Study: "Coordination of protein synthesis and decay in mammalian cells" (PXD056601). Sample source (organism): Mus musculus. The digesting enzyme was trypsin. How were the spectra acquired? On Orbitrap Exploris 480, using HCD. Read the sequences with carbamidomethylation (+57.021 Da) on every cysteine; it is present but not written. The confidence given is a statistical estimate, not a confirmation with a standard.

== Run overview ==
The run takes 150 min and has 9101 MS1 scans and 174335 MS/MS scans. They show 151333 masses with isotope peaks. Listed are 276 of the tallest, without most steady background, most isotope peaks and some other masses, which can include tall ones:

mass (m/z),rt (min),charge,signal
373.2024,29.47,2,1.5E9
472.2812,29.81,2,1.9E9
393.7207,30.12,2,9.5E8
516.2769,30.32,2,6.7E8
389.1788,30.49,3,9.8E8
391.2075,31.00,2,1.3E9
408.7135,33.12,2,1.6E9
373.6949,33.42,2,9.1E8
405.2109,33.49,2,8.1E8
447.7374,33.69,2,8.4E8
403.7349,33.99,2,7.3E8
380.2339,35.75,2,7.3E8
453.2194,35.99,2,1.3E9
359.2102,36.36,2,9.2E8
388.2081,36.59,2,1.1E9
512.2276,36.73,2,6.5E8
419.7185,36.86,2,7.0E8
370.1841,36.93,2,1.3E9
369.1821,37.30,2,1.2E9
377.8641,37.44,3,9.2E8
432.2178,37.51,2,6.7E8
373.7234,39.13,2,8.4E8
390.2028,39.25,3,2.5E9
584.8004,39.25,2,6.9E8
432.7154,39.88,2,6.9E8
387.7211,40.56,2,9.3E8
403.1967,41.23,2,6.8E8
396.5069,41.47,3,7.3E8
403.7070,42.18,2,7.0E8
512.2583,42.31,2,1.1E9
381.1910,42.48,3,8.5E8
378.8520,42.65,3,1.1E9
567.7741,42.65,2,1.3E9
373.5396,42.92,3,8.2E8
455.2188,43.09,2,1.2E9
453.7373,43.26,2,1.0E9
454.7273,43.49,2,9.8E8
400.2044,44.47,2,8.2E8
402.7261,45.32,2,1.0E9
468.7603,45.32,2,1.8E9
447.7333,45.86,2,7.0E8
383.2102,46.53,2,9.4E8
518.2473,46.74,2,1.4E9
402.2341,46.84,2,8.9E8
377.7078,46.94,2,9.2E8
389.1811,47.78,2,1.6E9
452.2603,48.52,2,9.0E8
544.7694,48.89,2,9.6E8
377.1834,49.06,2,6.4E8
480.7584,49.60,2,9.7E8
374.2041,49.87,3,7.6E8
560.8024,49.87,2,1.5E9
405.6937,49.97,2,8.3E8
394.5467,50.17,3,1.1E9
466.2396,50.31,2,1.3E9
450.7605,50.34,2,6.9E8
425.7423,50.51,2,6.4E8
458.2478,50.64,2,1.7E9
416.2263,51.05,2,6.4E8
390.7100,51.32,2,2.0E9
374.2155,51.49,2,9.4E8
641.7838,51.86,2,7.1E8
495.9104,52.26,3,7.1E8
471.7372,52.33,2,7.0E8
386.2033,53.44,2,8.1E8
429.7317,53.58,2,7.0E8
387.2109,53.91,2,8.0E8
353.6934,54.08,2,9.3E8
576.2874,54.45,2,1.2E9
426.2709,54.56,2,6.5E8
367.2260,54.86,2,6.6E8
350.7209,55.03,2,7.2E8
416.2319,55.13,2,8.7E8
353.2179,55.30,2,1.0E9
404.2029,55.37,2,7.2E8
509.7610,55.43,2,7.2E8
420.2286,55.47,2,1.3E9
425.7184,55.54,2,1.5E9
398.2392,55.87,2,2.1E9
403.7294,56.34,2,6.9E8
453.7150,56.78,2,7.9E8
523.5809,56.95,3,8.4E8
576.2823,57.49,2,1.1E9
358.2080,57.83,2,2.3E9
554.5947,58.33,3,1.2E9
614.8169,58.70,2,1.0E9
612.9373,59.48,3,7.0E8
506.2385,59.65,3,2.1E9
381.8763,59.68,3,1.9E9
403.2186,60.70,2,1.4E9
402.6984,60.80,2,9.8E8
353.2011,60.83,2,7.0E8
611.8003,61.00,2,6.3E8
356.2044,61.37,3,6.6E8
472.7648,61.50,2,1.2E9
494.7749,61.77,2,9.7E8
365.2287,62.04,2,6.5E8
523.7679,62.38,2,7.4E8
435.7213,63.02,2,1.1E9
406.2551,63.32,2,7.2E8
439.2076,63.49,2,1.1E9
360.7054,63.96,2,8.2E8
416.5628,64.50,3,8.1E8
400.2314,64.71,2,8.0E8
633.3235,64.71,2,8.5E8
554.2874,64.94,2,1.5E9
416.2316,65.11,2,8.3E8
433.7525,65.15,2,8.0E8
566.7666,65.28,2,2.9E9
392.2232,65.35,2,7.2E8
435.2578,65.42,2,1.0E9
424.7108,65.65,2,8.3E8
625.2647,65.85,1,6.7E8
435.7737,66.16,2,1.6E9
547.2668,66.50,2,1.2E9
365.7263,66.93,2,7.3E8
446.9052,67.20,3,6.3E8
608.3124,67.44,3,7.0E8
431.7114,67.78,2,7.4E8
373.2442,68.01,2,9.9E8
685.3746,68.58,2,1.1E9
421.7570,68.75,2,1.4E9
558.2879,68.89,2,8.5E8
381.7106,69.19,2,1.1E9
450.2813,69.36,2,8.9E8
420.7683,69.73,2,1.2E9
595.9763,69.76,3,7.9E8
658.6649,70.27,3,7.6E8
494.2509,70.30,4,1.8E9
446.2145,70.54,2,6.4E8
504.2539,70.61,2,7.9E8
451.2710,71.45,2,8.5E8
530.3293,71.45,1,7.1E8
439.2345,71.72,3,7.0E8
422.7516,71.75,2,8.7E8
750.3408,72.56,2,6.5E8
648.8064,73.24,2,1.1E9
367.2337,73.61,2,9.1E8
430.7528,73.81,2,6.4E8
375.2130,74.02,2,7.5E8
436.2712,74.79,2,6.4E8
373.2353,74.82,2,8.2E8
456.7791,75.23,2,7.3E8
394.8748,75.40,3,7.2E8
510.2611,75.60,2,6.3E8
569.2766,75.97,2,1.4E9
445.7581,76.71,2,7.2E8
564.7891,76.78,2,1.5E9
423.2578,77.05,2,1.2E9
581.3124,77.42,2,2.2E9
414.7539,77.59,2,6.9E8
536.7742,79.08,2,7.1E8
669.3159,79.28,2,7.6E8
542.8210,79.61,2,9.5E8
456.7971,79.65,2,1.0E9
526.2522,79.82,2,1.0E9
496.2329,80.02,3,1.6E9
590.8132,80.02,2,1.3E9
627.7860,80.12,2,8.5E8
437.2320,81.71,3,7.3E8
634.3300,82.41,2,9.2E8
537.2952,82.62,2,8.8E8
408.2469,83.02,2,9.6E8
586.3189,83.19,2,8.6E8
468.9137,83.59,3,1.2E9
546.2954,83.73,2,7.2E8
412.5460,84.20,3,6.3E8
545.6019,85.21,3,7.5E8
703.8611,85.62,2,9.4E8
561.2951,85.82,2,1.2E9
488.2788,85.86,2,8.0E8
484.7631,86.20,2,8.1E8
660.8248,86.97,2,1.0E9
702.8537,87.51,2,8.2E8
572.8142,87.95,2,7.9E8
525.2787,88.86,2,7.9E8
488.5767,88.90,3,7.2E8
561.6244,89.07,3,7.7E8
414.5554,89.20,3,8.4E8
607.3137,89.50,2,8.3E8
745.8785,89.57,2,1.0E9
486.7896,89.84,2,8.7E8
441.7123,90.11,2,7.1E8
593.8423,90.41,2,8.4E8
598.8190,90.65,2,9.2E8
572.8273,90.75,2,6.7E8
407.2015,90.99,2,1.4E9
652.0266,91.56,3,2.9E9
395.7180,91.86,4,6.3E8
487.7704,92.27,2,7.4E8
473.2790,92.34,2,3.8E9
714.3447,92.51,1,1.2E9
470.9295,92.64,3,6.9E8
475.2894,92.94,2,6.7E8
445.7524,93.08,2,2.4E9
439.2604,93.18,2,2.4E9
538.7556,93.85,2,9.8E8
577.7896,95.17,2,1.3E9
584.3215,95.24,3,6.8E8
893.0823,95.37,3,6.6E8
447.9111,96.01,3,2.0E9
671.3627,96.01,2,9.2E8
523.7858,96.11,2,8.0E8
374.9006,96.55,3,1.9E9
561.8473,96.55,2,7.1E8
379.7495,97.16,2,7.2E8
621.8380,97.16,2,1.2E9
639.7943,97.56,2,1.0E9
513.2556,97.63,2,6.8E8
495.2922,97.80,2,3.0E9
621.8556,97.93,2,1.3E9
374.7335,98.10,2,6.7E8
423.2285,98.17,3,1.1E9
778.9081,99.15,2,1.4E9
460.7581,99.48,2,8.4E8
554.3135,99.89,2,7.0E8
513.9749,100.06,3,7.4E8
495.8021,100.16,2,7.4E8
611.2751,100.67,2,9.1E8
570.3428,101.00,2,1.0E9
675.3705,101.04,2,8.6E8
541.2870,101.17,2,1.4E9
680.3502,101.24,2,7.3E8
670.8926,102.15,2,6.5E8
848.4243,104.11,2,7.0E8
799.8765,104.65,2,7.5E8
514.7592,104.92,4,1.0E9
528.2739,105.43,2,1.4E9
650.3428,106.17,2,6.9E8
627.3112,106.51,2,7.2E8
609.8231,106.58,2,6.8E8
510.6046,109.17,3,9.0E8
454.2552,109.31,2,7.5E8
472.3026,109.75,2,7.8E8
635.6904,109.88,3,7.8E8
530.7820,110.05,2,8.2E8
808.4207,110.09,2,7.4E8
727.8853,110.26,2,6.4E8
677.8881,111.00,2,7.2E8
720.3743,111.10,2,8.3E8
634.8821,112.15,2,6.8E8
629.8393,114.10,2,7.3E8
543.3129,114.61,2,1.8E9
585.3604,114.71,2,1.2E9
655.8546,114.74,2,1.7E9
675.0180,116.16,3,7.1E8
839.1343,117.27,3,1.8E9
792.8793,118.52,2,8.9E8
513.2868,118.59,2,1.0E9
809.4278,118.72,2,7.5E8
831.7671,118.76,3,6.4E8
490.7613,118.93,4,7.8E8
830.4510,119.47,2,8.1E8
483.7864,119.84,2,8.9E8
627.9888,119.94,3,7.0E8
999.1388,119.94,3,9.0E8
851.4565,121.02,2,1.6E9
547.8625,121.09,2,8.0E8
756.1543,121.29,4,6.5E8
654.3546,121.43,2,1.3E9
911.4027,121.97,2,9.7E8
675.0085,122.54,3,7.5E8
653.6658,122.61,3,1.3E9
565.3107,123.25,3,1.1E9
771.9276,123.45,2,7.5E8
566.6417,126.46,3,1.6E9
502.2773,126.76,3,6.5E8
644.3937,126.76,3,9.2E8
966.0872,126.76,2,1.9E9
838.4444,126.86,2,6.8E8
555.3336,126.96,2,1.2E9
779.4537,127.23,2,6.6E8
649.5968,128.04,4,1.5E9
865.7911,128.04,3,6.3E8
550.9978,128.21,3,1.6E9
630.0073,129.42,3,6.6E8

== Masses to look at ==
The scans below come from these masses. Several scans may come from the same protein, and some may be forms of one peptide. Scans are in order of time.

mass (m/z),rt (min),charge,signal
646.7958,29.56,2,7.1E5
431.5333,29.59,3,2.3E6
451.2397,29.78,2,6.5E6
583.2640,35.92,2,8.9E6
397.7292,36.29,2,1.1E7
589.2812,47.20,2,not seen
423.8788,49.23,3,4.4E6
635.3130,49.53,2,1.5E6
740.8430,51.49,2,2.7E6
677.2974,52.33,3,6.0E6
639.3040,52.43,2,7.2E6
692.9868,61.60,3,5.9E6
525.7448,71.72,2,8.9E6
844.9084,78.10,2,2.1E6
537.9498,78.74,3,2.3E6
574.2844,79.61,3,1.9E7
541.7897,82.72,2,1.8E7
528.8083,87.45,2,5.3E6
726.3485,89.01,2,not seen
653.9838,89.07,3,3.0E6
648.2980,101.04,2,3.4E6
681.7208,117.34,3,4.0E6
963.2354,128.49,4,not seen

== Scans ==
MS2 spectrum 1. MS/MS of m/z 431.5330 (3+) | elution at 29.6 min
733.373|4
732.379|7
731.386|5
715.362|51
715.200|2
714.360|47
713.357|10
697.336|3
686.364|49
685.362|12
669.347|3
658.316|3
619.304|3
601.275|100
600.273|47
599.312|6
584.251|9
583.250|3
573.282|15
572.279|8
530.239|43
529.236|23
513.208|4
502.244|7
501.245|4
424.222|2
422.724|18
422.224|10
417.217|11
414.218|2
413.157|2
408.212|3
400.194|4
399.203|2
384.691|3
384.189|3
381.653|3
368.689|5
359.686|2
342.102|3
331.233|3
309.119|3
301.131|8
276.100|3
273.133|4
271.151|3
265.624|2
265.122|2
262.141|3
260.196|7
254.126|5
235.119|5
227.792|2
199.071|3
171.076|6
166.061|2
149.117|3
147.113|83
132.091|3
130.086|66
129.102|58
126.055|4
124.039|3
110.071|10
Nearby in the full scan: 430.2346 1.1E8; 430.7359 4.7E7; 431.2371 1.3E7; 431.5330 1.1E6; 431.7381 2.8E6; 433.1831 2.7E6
Marked peaks:
- y1, 147.113
- y2, 262.141
- y3, 399.203
- y5, 599.312
- y6++, 368.689
- y7++, 417.217
- y1-H2O, 129.102
- y1-NH3, 130.086
- y6-H2O++, 359.686
- y7-H2O++, 408.212
- y9-NH3++, 530.239
- b2-H2O, 199.071
- H immonium, 110.071
Suggested sequence: ESQDPHSIHDK
Probability: 0.98
Source protein: 182 kDa tankyrase-1-binding protein (Tnks1bp1, P58871)

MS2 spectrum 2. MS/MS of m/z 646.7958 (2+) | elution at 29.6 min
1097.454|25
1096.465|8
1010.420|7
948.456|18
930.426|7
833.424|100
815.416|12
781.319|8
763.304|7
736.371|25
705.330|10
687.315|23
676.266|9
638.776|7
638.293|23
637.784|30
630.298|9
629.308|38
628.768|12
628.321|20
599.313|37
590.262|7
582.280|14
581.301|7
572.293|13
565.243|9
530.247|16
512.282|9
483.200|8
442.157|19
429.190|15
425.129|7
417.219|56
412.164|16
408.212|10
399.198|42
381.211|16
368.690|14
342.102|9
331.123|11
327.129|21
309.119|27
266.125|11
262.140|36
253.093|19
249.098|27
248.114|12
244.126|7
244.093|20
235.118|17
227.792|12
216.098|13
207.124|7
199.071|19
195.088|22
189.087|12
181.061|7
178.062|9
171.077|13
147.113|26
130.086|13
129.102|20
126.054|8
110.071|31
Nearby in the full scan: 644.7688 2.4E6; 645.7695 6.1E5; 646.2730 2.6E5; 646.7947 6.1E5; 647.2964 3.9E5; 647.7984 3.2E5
Same neutral mass as scan 1, at another charge and at about the same time. Recurring here: that scan's y1, y2, y3, y5, y6++ and y7++.
Marked peaks:
- y1, 147.113
- y2, 262.140
- y3, 399.198
- y4, 512.282
- y5, 599.313
- y6, 736.371
- y6++, 368.690
- y7, 833.424
- y7++, 417.219
- y8, 948.456
- y10++, 582.280
- b7, 781.319
- y1-H2O, 129.102
- y1-NH3, 130.086
- y2-H2O, 244.126
- y5-H2O, 581.301
- y7-H2O, 815.416
- y7-H2O++, 408.212
- y9-NH3++, 530.247
- b2-H2O, 199.071
- b3-H2O, 327.129
- b4-H2O, 442.157
- b6-H2O, 676.266
- b7-H2O, 763.304
- a2, 189.087
- prec-H2O++, 637.784
- internal-PH-CO, 207.124
- internal-SQ, 216.098
- internal-PH, 235.118
- internal-QD, 244.093
- internal-HD, 253.093
- internal-SQD, 331.123
- internal-PHSIH, 572.293
- H immonium, 110.071
Suggested sequence: ESQDPHSIHDK
Probability: 0.99
Source protein: 182 kDa tankyrase-1-binding protein (Tnks1bp1, P58871)

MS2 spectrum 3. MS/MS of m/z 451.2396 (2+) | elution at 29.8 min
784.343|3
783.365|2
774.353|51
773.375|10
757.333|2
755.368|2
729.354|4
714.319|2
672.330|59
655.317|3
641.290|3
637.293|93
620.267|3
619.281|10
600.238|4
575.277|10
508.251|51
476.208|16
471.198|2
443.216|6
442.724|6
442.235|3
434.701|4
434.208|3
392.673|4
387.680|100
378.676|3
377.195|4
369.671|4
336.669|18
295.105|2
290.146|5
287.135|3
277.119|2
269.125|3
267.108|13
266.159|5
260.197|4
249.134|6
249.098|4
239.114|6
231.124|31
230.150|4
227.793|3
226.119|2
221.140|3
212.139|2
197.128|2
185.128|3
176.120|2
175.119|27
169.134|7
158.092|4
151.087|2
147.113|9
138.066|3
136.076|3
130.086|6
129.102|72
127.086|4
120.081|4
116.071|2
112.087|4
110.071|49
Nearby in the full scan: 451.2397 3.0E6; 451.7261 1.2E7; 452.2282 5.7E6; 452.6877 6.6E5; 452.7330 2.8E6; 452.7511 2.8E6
Marked peaks:
- y1, 175.119
- y2, 290.146
- y4, 476.208
- y5, 575.277
- y6, 672.330
- y6++, 336.669
- y7, 773.375
- b2, 230.150
- y1-NH3, 158.092
- y7-H2O, 755.368
- y7-NH3++, 378.676
- b2-H2O, 212.139
- prec-H2O++, 442.235
- prec-NH3++, 442.724
- R-NH3 immonium, 112.087
- y1 iso1, 176.120
Suggested sequence: KTPVGEDR
Probability: 0.99
Source protein: 182 kDa tankyrase-1-binding protein (Tnks1bp1, P58871)

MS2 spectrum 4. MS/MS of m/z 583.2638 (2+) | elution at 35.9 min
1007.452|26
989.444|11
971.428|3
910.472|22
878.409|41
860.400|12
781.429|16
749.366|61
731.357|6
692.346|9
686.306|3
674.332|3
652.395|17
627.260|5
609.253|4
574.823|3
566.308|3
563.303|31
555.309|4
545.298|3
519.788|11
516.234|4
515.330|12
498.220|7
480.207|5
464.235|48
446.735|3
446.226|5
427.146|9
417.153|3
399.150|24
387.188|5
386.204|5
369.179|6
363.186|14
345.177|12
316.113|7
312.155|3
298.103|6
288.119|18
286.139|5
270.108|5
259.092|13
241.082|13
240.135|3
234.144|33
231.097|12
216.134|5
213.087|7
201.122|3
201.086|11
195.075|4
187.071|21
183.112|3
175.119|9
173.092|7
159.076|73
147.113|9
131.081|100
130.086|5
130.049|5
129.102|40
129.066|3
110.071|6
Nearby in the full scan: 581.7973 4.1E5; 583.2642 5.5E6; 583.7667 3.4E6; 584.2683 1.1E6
Marked peaks:
- y1, 147.113
- y2, 234.144
- y3, 363.186
- y4, 464.235
- y5, 563.303
- y6, 692.346
- y7, 749.366
- y8, 878.409
- y9, 1007.452
- b2, 159.076
- b3, 288.119
- y1-H2O, 129.102
- y1-NH3, 130.086
- y2-H2O, 216.134
- y3-H2O, 345.177
- y4-H2O, 446.226
- y5-H2O, 545.298
- y6-H2O, 674.332
- y7-H2O, 731.357
- y8-H2O, 860.400
- y9-H2O, 989.444
- b3-H2O, 270.108
- b4-H2O, 399.150
- a2, 131.081
- internal-AE-CO, 173.092
- internal-VT-H2O, 183.112
- internal-EG, 187.071
- internal-AE, 201.086
- internal-VT, 201.122
- internal-TE-H2O, 213.087
- internal-TE, 231.097
- internal-EE-H2O, 241.082
- internal-EE, 259.092
- internal-GEV, 286.139
- internal-EEG-H2O, 298.103
- internal-EEG, 316.113
- internal-GEVT, 387.188
Suggested sequence: SAEEGEVTESK
Probability: 0.99
Source protein: 182 kDa tankyrase-1-binding protein (Tnks1bp1, P58871)
Likely also present: GAKEEHGGLIR (2+, m/z 583.82): b2 129.066, y1 175.119, b4 386.204, y5 515.330, y7 781.429, y8 910.472

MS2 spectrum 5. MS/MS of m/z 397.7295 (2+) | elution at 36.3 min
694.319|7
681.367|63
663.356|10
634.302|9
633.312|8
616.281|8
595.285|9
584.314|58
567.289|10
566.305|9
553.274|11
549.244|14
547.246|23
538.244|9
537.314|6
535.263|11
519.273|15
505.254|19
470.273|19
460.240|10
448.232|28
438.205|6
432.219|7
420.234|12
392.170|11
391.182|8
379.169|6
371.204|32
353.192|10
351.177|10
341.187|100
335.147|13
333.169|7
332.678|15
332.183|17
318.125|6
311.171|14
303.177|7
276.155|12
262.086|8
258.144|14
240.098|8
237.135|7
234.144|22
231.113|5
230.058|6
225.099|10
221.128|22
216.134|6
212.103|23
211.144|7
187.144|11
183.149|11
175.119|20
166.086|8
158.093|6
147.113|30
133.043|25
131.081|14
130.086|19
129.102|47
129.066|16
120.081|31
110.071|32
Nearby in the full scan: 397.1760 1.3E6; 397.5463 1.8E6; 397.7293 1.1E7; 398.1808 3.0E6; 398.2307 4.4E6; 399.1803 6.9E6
Marked peaks:
- y1, 147.113
- y2, 234.144
- y3, 371.204
- y4, 470.273
- y5, 584.314
- y6, 681.367
- y6++, 341.187
- b2, 211.144
- y1-H2O, 129.102
- y1-NH3, 130.086
- y2-H2O, 216.134
- y3-H2O, 353.192
- y5-H2O, 566.305
- y5-NH3, 567.289
- y6-H2O, 663.356
- y6-H2O++, 332.183
- y6-NH3++, 332.678
- a2, 183.149
- internal-PN, 212.103
- internal-HS, 225.099
- internal-VH, 237.135
- internal-PNV, 311.171
- internal-NVH, 351.177
- internal-PNVH, 448.232
- internal-PNVHS, 535.263
- H immonium, 110.071
Suggested sequence: LPNVHSK
Probability: 0.99
Source protein: Aminoacyl tRNA synthase complex-interacting multifunctional protein 2 (Aimp2, Q8R010)

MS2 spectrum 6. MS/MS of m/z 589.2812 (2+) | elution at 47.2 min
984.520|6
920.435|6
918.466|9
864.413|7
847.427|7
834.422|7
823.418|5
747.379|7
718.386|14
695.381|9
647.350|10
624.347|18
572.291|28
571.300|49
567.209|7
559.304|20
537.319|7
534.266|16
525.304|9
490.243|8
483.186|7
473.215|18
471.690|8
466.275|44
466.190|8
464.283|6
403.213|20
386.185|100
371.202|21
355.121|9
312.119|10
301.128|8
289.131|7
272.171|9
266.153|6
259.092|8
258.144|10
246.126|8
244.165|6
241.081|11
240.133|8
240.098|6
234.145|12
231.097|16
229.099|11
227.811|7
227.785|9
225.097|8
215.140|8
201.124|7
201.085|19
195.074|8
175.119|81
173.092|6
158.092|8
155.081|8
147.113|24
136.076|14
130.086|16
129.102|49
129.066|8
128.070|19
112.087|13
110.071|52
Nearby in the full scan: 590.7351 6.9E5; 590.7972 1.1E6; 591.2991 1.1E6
Marked peaks:
- y1, 147.113
- y2, 234.145
- y3, 371.202
- y4, 534.266
- y5, 647.350
- y6, 718.386
- y7, 847.427
- y8, 918.466
- b2, 259.092
- y1-H2O, 129.102
- y1-NH3, 130.086
- b2-H2O, 241.081
- b3-H2O, 312.119
- a2, 231.097
- H immonium, 110.071
- Y immonium, 136.076
Suggested sequence: EEAEALYHSK with an M+1 precursor
Probability: 0.90
Likely also present: [-17.0265]-QNEQASAPPPR (2+, m/z 589.28): y1 175.119, y2 272.171, y4 466.275, b4 483.186, y6 624.347, y7 695.381

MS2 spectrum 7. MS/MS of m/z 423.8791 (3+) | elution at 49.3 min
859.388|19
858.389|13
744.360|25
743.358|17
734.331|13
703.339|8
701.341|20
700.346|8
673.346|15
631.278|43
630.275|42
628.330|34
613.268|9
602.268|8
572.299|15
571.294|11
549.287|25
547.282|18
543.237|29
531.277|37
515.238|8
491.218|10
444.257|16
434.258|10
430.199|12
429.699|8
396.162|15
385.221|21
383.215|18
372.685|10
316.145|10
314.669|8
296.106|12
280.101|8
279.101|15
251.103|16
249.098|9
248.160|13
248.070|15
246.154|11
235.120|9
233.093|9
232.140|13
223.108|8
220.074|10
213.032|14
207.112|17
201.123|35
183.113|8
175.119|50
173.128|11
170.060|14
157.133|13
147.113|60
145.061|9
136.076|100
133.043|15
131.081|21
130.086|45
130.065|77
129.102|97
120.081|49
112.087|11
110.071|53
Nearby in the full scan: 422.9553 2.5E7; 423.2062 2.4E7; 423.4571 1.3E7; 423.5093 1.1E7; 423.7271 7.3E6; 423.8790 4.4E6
Marked peaks:
- y1, 147.113
- y2, 248.160
- y5, 531.277
- y6, 628.330
- y6++, 314.669
- b2, 145.061
- b5, 396.162
- y1-H2O, 129.102
- y1-NH3, 130.086
- H immonium, 110.071
- F immonium, 120.081
Suggested sequence: SGGGHFVPPGETK
Probability: 0.99
Source protein: 182 kDa tankyrase-1-binding protein (Tnks1bp1, P58871)

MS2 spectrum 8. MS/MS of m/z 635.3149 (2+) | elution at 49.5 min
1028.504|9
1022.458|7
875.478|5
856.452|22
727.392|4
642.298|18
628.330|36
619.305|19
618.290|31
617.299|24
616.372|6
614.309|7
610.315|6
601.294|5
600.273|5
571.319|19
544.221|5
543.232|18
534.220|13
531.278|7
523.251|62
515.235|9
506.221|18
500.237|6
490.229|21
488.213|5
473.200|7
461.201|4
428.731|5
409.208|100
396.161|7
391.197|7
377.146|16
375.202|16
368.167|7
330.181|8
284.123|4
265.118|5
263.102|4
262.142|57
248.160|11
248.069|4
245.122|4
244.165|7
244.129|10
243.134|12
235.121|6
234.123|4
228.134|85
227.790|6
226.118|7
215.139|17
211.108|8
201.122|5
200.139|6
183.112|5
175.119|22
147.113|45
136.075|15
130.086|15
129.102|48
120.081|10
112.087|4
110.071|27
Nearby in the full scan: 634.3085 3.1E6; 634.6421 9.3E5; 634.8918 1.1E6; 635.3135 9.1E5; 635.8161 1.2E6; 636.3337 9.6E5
The same neutral mass as scan 7, at another charge and at about the same time. Shared peaks include scan 7's b5, y1, y2, y5 and y6.
Marked peaks:
- y1, 147.113
- y2, 248.160
- y5, 531.278
- y6, 628.330
- y7, 727.392
- b5, 396.161
- b6, 543.232
- b7, 642.298
- b11, 1022.458
- y1-H2O, 129.102
- y1-NH3, 130.086
- y6-H2O, 610.315
- y8-H2O, 856.452
- y8-H2O++, 428.731
- a5, 368.167
- a6, 515.235
- internal-PGE, 284.123
- H immonium, 110.071
- F immonium, 120.081
Suggested sequence: SGGGHFVPPGETK
Probability: 0.99
Source protein: 182 kDa tankyrase-1-binding protein (Tnks1bp1, P58871)

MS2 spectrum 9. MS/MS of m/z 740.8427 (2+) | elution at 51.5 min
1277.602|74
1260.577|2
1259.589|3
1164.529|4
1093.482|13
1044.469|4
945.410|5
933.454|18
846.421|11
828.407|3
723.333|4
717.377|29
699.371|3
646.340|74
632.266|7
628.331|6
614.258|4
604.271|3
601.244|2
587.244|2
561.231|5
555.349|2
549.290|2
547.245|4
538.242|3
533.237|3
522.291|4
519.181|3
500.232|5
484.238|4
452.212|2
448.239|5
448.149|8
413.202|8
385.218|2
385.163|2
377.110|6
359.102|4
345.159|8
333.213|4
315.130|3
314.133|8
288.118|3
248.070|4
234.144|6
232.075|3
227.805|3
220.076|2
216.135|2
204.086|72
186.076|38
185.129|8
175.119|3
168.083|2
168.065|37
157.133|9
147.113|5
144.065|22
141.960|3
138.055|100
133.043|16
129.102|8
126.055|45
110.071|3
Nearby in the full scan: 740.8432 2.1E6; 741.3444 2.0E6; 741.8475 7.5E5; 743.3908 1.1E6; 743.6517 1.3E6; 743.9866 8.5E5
Marked peaks:
- y1, 147.113
- y2, 234.144
- y3, 333.213
- y4, 448.239
- y5, 549.290
- y6, 646.340
- y7, 717.377
- y8, 846.421
- y9, 933.454
- y10, 1093.482
- y10++, 547.245
- y11, 1164.529
- b2, 185.129
- b3, 345.159
- b5, 561.231
- b6, 632.266
- b10, 1044.469
- y1-H2O, 129.102
- y2-H2O, 216.135
- y6-H2O, 628.331
- y7-H2O, 699.371
- y8-H2O, 828.407
- y10-H2O++, 538.242
- b6-H2O, 614.258
- a2, 157.133
- a5, 533.237
- HexNAc fragment oxonium, 138.055
- HexNAc fragment oxonium, 144.065
- HexNAc-2H2O oxonium, 168.065
- HexNAc-H2O oxonium, 186.076
- HexNAc oxonium, 204.086
- Y0, 1277.602
- internal-CS-CO, 220.076
- internal-AC, 232.075
- internal-CS, 248.070
- internal-SEA, 288.118
- internal-PTD, 314.133
- internal-CSE-H2O, 359.102
- internal-CSE, 377.110
- internal-PTDV, 413.202
- internal-ACSE, 448.149
- internal-PTDVS, 500.232
- C(cam) immonium, 133.043
Suggested sequence: LACSEAPTDVSK plus O-linked sugar of composition HexNAc1 (+203.079 Da), site not determined
Probability: 0.90
Source protein: 182 kDa tankyrase-1-binding protein (Tnks1bp1, P58871)

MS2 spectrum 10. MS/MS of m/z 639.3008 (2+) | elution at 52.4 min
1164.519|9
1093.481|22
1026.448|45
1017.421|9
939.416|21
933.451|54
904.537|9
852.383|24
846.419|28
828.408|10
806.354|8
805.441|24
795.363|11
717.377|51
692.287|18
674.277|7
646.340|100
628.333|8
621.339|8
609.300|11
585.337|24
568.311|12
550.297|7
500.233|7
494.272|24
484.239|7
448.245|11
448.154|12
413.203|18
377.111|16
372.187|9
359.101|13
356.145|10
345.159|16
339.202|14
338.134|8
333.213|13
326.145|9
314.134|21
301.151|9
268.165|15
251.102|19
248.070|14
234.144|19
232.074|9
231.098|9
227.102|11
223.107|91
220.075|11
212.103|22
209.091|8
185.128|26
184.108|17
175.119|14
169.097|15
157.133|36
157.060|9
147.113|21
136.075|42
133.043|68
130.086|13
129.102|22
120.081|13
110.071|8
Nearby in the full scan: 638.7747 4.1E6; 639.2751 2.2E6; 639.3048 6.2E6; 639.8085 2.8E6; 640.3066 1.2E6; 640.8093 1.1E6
Marked peaks:
- y1, 147.113
- y2, 234.144
- y3, 333.213
- y4, 448.245
- y6, 646.340
- y7, 717.377
- y8, 846.419
- y9, 933.451
- y10, 1093.481
- y11, 1164.519
- b2, 185.128
- b3, 345.159
- y1-H2O, 129.102
- y1-NH3, 130.086
- y6-H2O, 628.333
- y8-H2O, 828.408
- b10-H2O, 1026.448
- a2, 157.133
- internal-PTD, 314.134
- internal-CSE-H2O, 359.101
- internal-CSE, 377.111
- internal-PTDV, 413.203
- internal-PTDVS, 500.233
- C(cam) immonium, 133.043
Suggested sequence: LACSEAPTDVSK
Probability: 0.90
Source protein: 182 kDa tankyrase-1-binding protein (Tnks1bp1, P58871)
Likely also present: SYSSGGEDGYVR (2+, m/z 638.77): y1 175.119, b2 251.102, b3 338.134, y4 494.272, y5 609.300, y7 795.363, y8 852.383, y9 939.416

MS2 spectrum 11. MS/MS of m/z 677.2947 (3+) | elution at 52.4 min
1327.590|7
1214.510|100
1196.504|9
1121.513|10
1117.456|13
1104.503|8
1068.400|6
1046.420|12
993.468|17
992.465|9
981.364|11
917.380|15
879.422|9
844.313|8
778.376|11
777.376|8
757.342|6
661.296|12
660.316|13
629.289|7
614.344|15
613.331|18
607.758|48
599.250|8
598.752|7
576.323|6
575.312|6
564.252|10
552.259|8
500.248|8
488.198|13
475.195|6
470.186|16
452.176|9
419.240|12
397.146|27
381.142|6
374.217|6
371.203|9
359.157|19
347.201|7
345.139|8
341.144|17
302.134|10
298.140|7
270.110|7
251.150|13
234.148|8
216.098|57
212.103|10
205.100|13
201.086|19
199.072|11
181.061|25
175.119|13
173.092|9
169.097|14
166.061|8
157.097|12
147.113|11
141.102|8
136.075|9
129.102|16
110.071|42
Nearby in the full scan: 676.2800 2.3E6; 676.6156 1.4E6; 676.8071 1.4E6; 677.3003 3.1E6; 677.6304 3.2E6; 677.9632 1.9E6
Marked peaks:
- y1, 147.113
- y2, 234.148
- y3, 371.203
- y4, 500.248
- y5, 629.289
- y6, 757.342
- y7, 917.380
- y8, 1046.420
- y9, 1117.456
- y10, 1214.510
- y10++, 607.758
- y11, 1327.590
- b2, 216.098
- b3, 345.139
- y1-H2O, 129.102
- y10-H2O, 1196.504
- y10-H2O++, 598.752
- y10-NH3++, 599.250
- b2-NH3, 199.072
- internal-PA-CO, 141.102
- internal-PA, 169.097
- internal-TA, 173.092
- internal-AE, 201.086
- internal-PAE, 298.140
- internal-TAE, 302.134
- internal-EGTA, 359.157
- H immonium, 110.071
Suggested sequence: SQEGTAEIPAECQEEHSK
Probability: 0.99
Source protein: 182 kDa tankyrase-1-binding protein (Tnks1bp1, P58871)
Likely also present: TMQNTSDLDTAR (2+, m/z 676.81): y1 175.119, y3 347.201, b4 475.195, y5 575.312, y7 777.376, y9 992.465

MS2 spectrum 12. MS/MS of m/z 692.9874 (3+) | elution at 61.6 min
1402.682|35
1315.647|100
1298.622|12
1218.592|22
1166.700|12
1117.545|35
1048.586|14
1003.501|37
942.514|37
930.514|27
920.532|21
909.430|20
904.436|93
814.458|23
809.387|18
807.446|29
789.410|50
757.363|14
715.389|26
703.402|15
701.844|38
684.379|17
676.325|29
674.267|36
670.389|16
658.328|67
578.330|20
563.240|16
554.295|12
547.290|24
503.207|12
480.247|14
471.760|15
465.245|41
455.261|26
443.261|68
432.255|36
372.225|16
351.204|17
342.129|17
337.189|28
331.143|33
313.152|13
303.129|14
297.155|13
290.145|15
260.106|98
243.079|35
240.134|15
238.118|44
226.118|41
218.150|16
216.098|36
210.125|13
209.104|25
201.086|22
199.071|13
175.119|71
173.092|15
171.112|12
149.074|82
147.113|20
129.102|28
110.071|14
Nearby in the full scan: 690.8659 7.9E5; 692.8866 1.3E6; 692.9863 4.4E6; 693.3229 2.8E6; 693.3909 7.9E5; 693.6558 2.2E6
Marked peaks:
- y1, 175.119
- y3, 432.255
- y5, 676.325
- y6, 789.410
- y7, 904.436
- y8, 1003.501
- y9, 1117.545
- y10, 1218.592
- y11, 1315.647
- y11++, 658.328
- y12, 1402.682
- y12++, 701.844
- y14++, 809.387
- y16++, 909.430
- b2, 260.106
- b3, 331.143
- y11-NH3, 1298.622
- y13-NH3++, 757.363
- b2-NH3, 243.079
- internal-AE-CO, 173.092
- internal-AE, 201.086
- internal-SQ, 216.098
- internal-SQS, 303.129
- internal-QSP, 313.152
Suggested sequence: MQAESQSPTNVDLEDKER
Probability: 0.99
Source protein: 182 kDa tankyrase-1-binding protein (Tnks1bp1, P58871)

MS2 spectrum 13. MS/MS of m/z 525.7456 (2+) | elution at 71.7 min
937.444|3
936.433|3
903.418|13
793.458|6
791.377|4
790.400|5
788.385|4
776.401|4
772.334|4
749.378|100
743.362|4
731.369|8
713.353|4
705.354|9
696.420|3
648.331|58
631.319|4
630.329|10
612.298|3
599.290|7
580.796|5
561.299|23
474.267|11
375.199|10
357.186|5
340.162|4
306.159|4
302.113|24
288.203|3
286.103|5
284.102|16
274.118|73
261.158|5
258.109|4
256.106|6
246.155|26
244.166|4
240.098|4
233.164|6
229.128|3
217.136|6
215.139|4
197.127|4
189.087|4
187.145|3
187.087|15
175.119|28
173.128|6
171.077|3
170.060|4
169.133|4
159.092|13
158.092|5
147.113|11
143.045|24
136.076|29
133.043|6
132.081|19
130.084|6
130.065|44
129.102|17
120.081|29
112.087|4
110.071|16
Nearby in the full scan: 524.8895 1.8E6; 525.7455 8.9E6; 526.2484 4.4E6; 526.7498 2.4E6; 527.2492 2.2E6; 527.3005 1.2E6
Marked peaks:
- y1, 175.119
- y2, 246.155
- y3, 375.199
- y4, 474.267
- y5, 561.299
- y6, 648.331
- y7, 749.378
- b2, 302.113
- y1-NH3, 158.092
- y2-NH3, 229.128
- y3-H2O, 357.186
- y7-H2O, 731.369
- b2-H2O, 284.102
- a2, 274.118
- internal-TS-H2O, 171.077
- internal-TS, 189.087
- R-NH3 immonium, 112.087
- W immonium, 159.092
Suggested sequence: DWTSSVEAR
Probability: 0.99
Source protein: 182 kDa tankyrase-1-binding protein (Tnks1bp1, P58871)

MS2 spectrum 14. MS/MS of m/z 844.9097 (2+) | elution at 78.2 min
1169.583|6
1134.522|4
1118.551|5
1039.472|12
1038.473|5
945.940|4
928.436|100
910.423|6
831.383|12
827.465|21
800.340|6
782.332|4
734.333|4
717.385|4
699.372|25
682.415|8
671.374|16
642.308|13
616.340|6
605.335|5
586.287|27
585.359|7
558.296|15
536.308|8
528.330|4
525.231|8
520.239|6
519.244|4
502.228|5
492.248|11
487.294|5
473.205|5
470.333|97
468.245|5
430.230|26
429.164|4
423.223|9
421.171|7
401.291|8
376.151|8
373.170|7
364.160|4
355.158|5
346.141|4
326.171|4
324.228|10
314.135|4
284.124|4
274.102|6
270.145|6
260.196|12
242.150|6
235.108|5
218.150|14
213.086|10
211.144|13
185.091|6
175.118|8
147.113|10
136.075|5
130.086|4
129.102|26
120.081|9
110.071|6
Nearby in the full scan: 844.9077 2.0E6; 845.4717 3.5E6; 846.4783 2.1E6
Marked peaks:
- y1, 147.113
- y4, 519.244
- y6, 734.333
- y7, 831.383
- y8, 928.436
- y10, 1169.583
- b2, 235.108
- b4, 421.171
- b5, 520.239
- y1-H2O, 129.102
- y1-NH3, 130.086
- y8-H2O, 910.423
- y9-H2O, 1038.473
- y9-NH3, 1039.472
- b3-H2O, 346.141
- b5-H2O, 502.228
- a5, 492.248
- internal-SEG, 274.102
- internal-SEGV, 373.170
- internal-PPSQD, 525.231
- F immonium, 120.081
Suggested sequence: FSEGVLQPPSQDQEK
Probability: 0.99
Source protein: 182 kDa tankyrase-1-binding protein (Tnks1bp1, P58871)

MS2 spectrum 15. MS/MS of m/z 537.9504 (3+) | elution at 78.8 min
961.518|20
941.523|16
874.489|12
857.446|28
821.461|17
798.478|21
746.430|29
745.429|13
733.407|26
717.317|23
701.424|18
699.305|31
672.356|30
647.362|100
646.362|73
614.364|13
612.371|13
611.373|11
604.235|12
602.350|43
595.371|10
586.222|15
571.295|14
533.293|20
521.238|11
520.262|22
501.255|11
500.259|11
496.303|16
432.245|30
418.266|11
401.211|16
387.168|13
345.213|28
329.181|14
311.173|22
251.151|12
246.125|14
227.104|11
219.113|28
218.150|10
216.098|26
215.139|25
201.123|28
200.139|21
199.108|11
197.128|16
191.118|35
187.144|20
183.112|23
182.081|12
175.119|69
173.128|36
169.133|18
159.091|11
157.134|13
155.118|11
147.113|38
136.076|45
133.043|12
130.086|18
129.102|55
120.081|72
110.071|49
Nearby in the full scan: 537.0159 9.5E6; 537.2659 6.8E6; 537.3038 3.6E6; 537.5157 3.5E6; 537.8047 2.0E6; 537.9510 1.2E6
Marked peaks:
- y1, 147.113
- y3, 345.213
- y4, 432.245
- y6, 602.350
- y7, 701.424
- y8, 798.478
- b5, 604.235
- b6, 717.317
- y1-H2O, 129.102
- y1-NH3, 130.086
- b5-H2O, 586.222
- b6-H2O, 699.305
- H immonium, 110.071
- Y immonium, 136.076
Suggested sequence: ESYHSLPPVGISPTK
Probability: 0.99
Source protein: Epidermal growth factor receptor substrate 15 (Eps15, H3BK65)

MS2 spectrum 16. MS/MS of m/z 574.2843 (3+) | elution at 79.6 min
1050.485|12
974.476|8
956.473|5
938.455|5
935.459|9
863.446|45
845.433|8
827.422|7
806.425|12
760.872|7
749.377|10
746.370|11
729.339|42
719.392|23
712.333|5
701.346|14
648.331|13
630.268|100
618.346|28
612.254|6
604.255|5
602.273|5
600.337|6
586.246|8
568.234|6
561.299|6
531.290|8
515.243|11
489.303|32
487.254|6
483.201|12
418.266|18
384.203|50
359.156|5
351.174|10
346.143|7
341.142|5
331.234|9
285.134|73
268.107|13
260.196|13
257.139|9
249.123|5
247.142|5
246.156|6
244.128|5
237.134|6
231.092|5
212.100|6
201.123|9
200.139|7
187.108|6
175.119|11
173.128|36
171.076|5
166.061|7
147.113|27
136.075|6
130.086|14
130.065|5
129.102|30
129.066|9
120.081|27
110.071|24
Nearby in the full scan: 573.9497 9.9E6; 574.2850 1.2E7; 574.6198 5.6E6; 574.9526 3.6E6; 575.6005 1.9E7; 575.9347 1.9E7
Marked peaks:
- y1, 147.113
- y2, 260.196
- y3, 331.234
- y4, 418.266
- y5, 489.303
- y6, 618.346
- y7, 719.392
- y8, 806.425
- y9, 863.446
- b2, 285.134
- b3, 384.203
- b4, 515.243
- b5, 630.268
- b6, 729.339
- y1-H2O, 129.102
- y1-NH3, 130.086
- y4-NH3++, 201.123
- y6-H2O, 600.337
- y9-H2O, 845.433
- y10-NH3, 974.476
- y10-H2O++, 487.254
- b4-H2O++, 249.123
- b5-H2O, 612.254
- a2, 257.139
- a5, 602.273
- a6, 701.346
- internal-HV, 237.134
- internal-VMD, 346.143
- internal-EASA, 359.156
- internal-HVMD, 483.201
- H immonium, 110.071
- F immonium, 120.081
Suggested sequence: FHVMDVQGSTEASAIK with an M+1 precursor
Probability: 0.90
Source protein: Protein disulfide-isomerase A4 (Pdia4, P08003)
Likely also present: SLGVGEKDWTSSVEAR (3+, m/z 574.29): y1 175.119, y2 246.156, y5 561.299, y6 648.331, y7 749.377, y8 935.459, y9 1050.485

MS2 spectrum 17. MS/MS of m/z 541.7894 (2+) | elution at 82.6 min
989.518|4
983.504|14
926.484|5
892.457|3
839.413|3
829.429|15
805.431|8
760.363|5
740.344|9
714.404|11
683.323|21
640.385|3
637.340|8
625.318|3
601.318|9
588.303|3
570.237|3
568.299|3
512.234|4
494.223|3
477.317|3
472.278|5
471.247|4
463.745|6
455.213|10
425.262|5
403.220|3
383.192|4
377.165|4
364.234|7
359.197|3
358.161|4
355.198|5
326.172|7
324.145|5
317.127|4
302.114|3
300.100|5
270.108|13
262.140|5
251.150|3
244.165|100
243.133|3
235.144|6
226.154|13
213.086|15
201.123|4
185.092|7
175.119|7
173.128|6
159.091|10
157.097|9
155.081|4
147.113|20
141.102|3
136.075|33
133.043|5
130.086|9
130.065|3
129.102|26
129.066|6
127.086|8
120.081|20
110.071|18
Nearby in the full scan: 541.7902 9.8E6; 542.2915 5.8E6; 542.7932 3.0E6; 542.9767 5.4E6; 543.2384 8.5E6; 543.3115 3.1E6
Marked peaks:
- y1, 147.113
- y2, 244.165
- y4, 472.278
- y5, 601.318
- y6, 714.404
- y7, 829.429
- y8, 926.484
- y8++, 463.745
- y9, 983.504
- b2, 157.097
- b8, 839.413
- y1-NH3, 130.086
- a2, 129.102
- a3, 226.154
- internal-GP-CO, 127.086
- internal-GP, 155.081
- internal-PD-CO, 185.092
- internal-PD, 213.086
- internal-LE, 243.133
- internal-GPD, 270.108
- internal-PDL, 326.172
- internal-DLE, 358.161
- internal-GPDL, 383.192
- internal-PDLE, 455.213
- internal-DLEL, 471.247
- internal-PDLEL, 568.299
- internal-PDLELD, 683.323
Suggested sequence: VGPDLELDPK
Probability: 0.99
Source protein: 182 kDa tankyrase-1-binding protein (Tnks1bp1, P58871)
Likely also present: VYWDAPSPAPDHIR (3+, m/z 541.93): y1 175.119, y3 425.262, y5 637.340, y7 805.431, y8 892.457, y9 989.518

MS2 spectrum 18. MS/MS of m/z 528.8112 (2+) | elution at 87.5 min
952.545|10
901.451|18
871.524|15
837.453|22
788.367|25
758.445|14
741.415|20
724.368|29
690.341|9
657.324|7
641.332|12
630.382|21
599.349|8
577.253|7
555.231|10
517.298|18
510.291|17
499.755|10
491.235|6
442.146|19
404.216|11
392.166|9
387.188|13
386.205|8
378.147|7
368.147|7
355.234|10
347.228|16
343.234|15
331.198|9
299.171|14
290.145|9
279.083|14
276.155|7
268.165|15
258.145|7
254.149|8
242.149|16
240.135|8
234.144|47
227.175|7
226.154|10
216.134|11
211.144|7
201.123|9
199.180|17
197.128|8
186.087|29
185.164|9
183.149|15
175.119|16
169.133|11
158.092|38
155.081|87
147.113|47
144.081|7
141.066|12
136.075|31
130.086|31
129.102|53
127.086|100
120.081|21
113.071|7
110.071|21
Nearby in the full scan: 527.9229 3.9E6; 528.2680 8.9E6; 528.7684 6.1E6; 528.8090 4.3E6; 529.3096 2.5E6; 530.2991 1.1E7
Marked peaks:
- y1, 147.113
- y2, 276.155
- y3, 404.216
- y4, 517.298
- y5, 630.382
- y6, 758.445
- y7, 871.524
- b2, 186.087
- b3, 299.171
- y1-H2O, 129.102
- y1-NH3, 130.086
- y2-H2O, 258.145
- y3-H2O, 386.205
- y3-NH3, 387.188
- y6-NH3, 741.415
- a2, 158.092
- internal-LQL, 355.234
Suggested sequence: NALQLLQEK
Probability: 0.90
Source protein: CST complex subunit STN1 (Stn1, Q8K2X3)
Likely also present: GPLM[+15.9949]MYISK (2+, m/z 528.27): b2 155.081, y2 234.144, b3 268.165, y3 347.228, y4 510.291, y5 641.332, y6 788.367, y7 901.451

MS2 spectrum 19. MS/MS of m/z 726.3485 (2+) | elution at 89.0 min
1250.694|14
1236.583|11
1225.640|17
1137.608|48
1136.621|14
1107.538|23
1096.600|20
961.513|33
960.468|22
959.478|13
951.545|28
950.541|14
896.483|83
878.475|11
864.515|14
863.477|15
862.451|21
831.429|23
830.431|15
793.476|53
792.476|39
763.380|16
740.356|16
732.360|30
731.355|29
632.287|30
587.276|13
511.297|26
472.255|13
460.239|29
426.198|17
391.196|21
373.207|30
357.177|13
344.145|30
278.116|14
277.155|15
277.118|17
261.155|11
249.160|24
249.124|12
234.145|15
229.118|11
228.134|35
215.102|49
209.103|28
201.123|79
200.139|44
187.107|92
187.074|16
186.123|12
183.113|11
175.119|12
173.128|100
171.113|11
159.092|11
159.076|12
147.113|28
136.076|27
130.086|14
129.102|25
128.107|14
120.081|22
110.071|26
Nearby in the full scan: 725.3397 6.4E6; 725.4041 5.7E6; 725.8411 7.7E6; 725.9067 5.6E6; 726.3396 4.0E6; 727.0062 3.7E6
Marked peaks:
- y1, 175.119
- b2, 187.074
- a2, 159.076
- F immonium, 120.081
- W immonium, 159.092
Suggested sequence: DASLQDWEFGKR
Probability: 0.45
Other contenders: VDCDLDNEKKSK with an M+1 precursor (0.10)
Source protein: 182 kDa tankyrase-1-binding protein (Tnks1bp1, P58871), if the peptide is right

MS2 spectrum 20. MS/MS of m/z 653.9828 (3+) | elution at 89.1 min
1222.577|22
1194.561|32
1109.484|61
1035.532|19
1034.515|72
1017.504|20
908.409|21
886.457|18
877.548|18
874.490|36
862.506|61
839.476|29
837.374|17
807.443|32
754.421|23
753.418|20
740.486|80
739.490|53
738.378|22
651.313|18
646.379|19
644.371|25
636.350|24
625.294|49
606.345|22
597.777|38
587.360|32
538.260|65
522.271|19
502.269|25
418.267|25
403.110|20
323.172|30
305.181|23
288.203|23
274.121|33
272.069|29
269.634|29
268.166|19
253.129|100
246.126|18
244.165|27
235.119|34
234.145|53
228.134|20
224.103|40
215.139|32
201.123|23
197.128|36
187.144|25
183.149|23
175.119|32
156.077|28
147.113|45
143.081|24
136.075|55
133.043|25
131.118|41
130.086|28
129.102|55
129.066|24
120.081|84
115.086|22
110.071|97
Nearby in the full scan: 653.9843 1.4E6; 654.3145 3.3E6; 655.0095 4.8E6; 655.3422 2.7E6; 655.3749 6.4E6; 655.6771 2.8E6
Marked peaks:
- y1, 156.077
- y2, 253.129
- y5, 538.260
- y5++, 269.634
- y6, 625.294
- y7, 738.378
- b5, 522.271
- b6, 651.313
- b8, 837.374
- b9, 908.409
- b12, 1109.484
- b13, 1222.577
- y2-H2O, 235.119
- internal-GGL, 228.134
- H immonium, 110.071
Suggested sequence: DVGHLEEGASGGLLSPSTPH
Probability: 0.99
Source protein: 182 kDa tankyrase-1-binding protein (Tnks1bp1, P58871)

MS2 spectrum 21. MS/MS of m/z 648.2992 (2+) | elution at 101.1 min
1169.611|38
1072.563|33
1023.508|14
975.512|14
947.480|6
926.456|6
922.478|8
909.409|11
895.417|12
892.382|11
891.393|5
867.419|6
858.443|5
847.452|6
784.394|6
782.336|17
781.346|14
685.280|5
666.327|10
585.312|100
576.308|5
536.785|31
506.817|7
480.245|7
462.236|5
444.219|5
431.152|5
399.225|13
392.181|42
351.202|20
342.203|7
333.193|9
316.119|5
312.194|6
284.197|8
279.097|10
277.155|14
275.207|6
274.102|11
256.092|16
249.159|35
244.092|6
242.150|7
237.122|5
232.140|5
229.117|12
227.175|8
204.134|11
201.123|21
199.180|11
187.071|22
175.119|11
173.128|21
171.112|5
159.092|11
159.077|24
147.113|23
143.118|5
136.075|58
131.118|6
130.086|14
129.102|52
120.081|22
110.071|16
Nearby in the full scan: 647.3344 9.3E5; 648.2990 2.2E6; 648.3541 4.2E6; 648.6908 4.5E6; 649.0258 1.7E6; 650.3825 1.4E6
Marked peaks:
- y1, 147.113
- y2, 204.134
- y3, 351.202
- y4, 480.245
- y5, 666.327
- y6, 781.346
- y7, 909.409
- b2, 187.071
- b3, 274.102
- y1-H2O, 129.102
- y1-NH3, 130.086
- y3-H2O, 333.193
- y4-H2O, 462.236
- y7-H2O, 891.393
- y7-NH3, 892.382
- b3-H2O, 256.092
- a2, 159.077
- internal-DWE, 431.152
- F immonium, 120.081
- W immonium, 159.092
Suggested sequence: DASLQDWEFGK
Probability: 0.99
Source protein: 182 kDa tankyrase-1-binding protein (Tnks1bp1, P58871)
Likely also present: LYDILGVPPGASENELKK (3+, m/z 648.36): y2 275.207, b2 277.155, b3 392.181, y7 847.452, y9 975.512, y10 1072.563, y11 1169.611

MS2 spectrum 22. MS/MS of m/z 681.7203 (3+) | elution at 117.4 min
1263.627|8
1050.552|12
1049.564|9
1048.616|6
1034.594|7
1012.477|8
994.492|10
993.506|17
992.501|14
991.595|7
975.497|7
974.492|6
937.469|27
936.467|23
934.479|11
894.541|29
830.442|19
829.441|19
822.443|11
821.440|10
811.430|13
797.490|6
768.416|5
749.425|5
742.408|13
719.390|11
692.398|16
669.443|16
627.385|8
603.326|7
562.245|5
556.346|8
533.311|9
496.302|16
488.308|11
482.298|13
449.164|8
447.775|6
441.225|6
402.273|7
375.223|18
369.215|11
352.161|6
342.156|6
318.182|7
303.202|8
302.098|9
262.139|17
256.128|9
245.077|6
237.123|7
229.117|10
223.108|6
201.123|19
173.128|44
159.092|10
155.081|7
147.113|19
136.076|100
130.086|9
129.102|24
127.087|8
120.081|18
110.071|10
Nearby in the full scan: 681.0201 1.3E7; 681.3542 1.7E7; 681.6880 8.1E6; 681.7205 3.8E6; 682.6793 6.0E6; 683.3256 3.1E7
Marked peaks:
- y1, 147.113
- y8, 797.490
- y9, 894.541
- y9++, 447.775
- y10, 991.595
- y10++, 496.302
- y11, 1048.616
- b3, 256.128
- b4, 369.215
- b5, 482.298
- y1-H2O, 129.102
- y1-NH3, 130.086
- y2-NH3, 201.123
- b8-H2O, 749.425
Suggested sequence: SPALLPSTVEGPPGAPLLQAK
Probability: 0.90
Source protein: 182 kDa tankyrase-1-binding protein (Tnks1bp1, P58871)
Likely also present: KLGGSLADSYLDEGFLLDK (3+, m/z 681.02): y2 262.139, y3 375.223, y4 488.308, b6 556.346, b7 627.385, y6 692.398, b8 742.408, y7 821.440, b9 829.441, y8 936.467, b10 992.501

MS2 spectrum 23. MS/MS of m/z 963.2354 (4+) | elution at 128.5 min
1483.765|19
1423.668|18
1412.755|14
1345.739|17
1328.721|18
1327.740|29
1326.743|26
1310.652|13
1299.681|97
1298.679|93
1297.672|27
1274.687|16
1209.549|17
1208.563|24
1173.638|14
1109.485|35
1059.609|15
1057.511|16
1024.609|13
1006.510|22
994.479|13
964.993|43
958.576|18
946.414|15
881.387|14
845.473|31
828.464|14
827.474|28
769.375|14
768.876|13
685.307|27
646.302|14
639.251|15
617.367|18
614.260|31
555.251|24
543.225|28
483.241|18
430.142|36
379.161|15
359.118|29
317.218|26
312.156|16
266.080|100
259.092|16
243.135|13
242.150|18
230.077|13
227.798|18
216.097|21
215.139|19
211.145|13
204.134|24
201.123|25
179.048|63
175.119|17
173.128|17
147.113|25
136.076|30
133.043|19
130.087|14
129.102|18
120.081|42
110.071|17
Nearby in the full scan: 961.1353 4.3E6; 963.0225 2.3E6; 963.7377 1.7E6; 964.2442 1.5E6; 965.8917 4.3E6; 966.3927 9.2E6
Marked peaks:
- y1, 147.113
- y2, 204.134
- y3, 317.218
- y6, 617.367
- y8, 845.473
- y9, 958.576
- y10, 1059.609
- y11, 1173.638
- y12, 1274.687
- y13, 1345.739
- b4, 483.241
- b8, 881.387
- b9, 994.479
- b10, 1109.485
- b10++, 555.251
- b11, 1208.563
- b13, 1423.668
- b14++, 768.876
- y1-H2O, 129.102
- y1-NH3, 130.087
- y8-H2O, 827.474
- y13-H2O, 1327.740
- y13-NH3, 1328.721
- b12-H2O++, 646.302
- H immonium, 110.071
- b14++ iso1, 769.375
Suggested sequence: MIHTPDADLDVTNILQADEPTTLATNTLDLNSVLGK
Probability: 0.90
Source protein: Aminoacyl tRNA synthase complex-interacting multifunctional protein 2 (Aimp2, Q8R010)

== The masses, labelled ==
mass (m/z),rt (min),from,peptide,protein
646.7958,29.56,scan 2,ESQDPHSIHDK,Tnks1bp1
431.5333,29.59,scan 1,ESQDPHSIHDK,Tnks1bp1
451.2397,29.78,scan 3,KTPVGEDR,Tnks1bp1
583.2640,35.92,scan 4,SAEEGEVTESK,Tnks1bp1
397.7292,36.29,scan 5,LPNVHSK,Aimp2
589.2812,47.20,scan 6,EEAEALYHSK with an M+1 precursor,-
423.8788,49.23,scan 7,SGGGHFVPPGETK,Tnks1bp1
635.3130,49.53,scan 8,SGGGHFVPPGETK,Tnks1bp1
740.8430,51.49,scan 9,LACSEAPTDVSK + O-linked sugar of composition HexNAc1 (+203.079 Da) (site open),Tnks1bp1
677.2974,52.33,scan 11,SQEGTAEIPAECQEEHSK,Tnks1bp1
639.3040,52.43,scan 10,LACSEAPTDVSK,Tnks1bp1
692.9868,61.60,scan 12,MQAESQSPTNVDLEDKER,Tnks1bp1
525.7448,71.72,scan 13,DWTSSVEAR,Tnks1bp1
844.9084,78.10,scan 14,FSEGVLQPPSQDQEK,Tnks1bp1
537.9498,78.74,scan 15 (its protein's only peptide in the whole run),ESYHSLPPVGISPTK,Eps15 (rests on one peptide)
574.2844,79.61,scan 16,FHVMDVQGSTEASAIK with an M+1 precursor,Pdia4
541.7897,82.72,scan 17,VGPDLELDPK,Tnks1bp1
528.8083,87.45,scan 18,NALQLLQEK,Stn1
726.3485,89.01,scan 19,DASLQDWEFGKR (only a guess),"Tnks1bp1, if the peptide is right"
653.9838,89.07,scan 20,DVGHLEEGASGGLLSPSTPH,Tnks1bp1
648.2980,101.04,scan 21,DASLQDWEFGK,Tnks1bp1
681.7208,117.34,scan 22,SPALLPSTVEGPPGAPLLQAK,Tnks1bp1
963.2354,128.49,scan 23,MIHTPDADLDVTNILQADEPTTLATNTLDLNSVLGK,Aimp2

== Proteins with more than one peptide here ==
- Scans 1, 2, 3, 4, 7, 8, 9, 10, 11, 12, 13, 14, 17, 20, 21 and 22: 13 peptides of 182 kDa tankyrase-1-binding protein (Tnks1bp1, P58871). These scans cover residues 220-237, 257-268, 428-442, 568-588, 844-854, 874-884, 994-1001, 1008-1027, 1057-1074, 1136-1148, 1219-1227, 1360-1369 and 1657-1667 of its 1720 residues. Scan 19 may belong here too.
- Scans 5 and 23: 2 peptides of Aminoacyl tRNA synthase complex-interacting multifunctional protein 2 (Aimp2, Q8R010). These scans cover residues 27-33 and 79-114 of its 320 residues.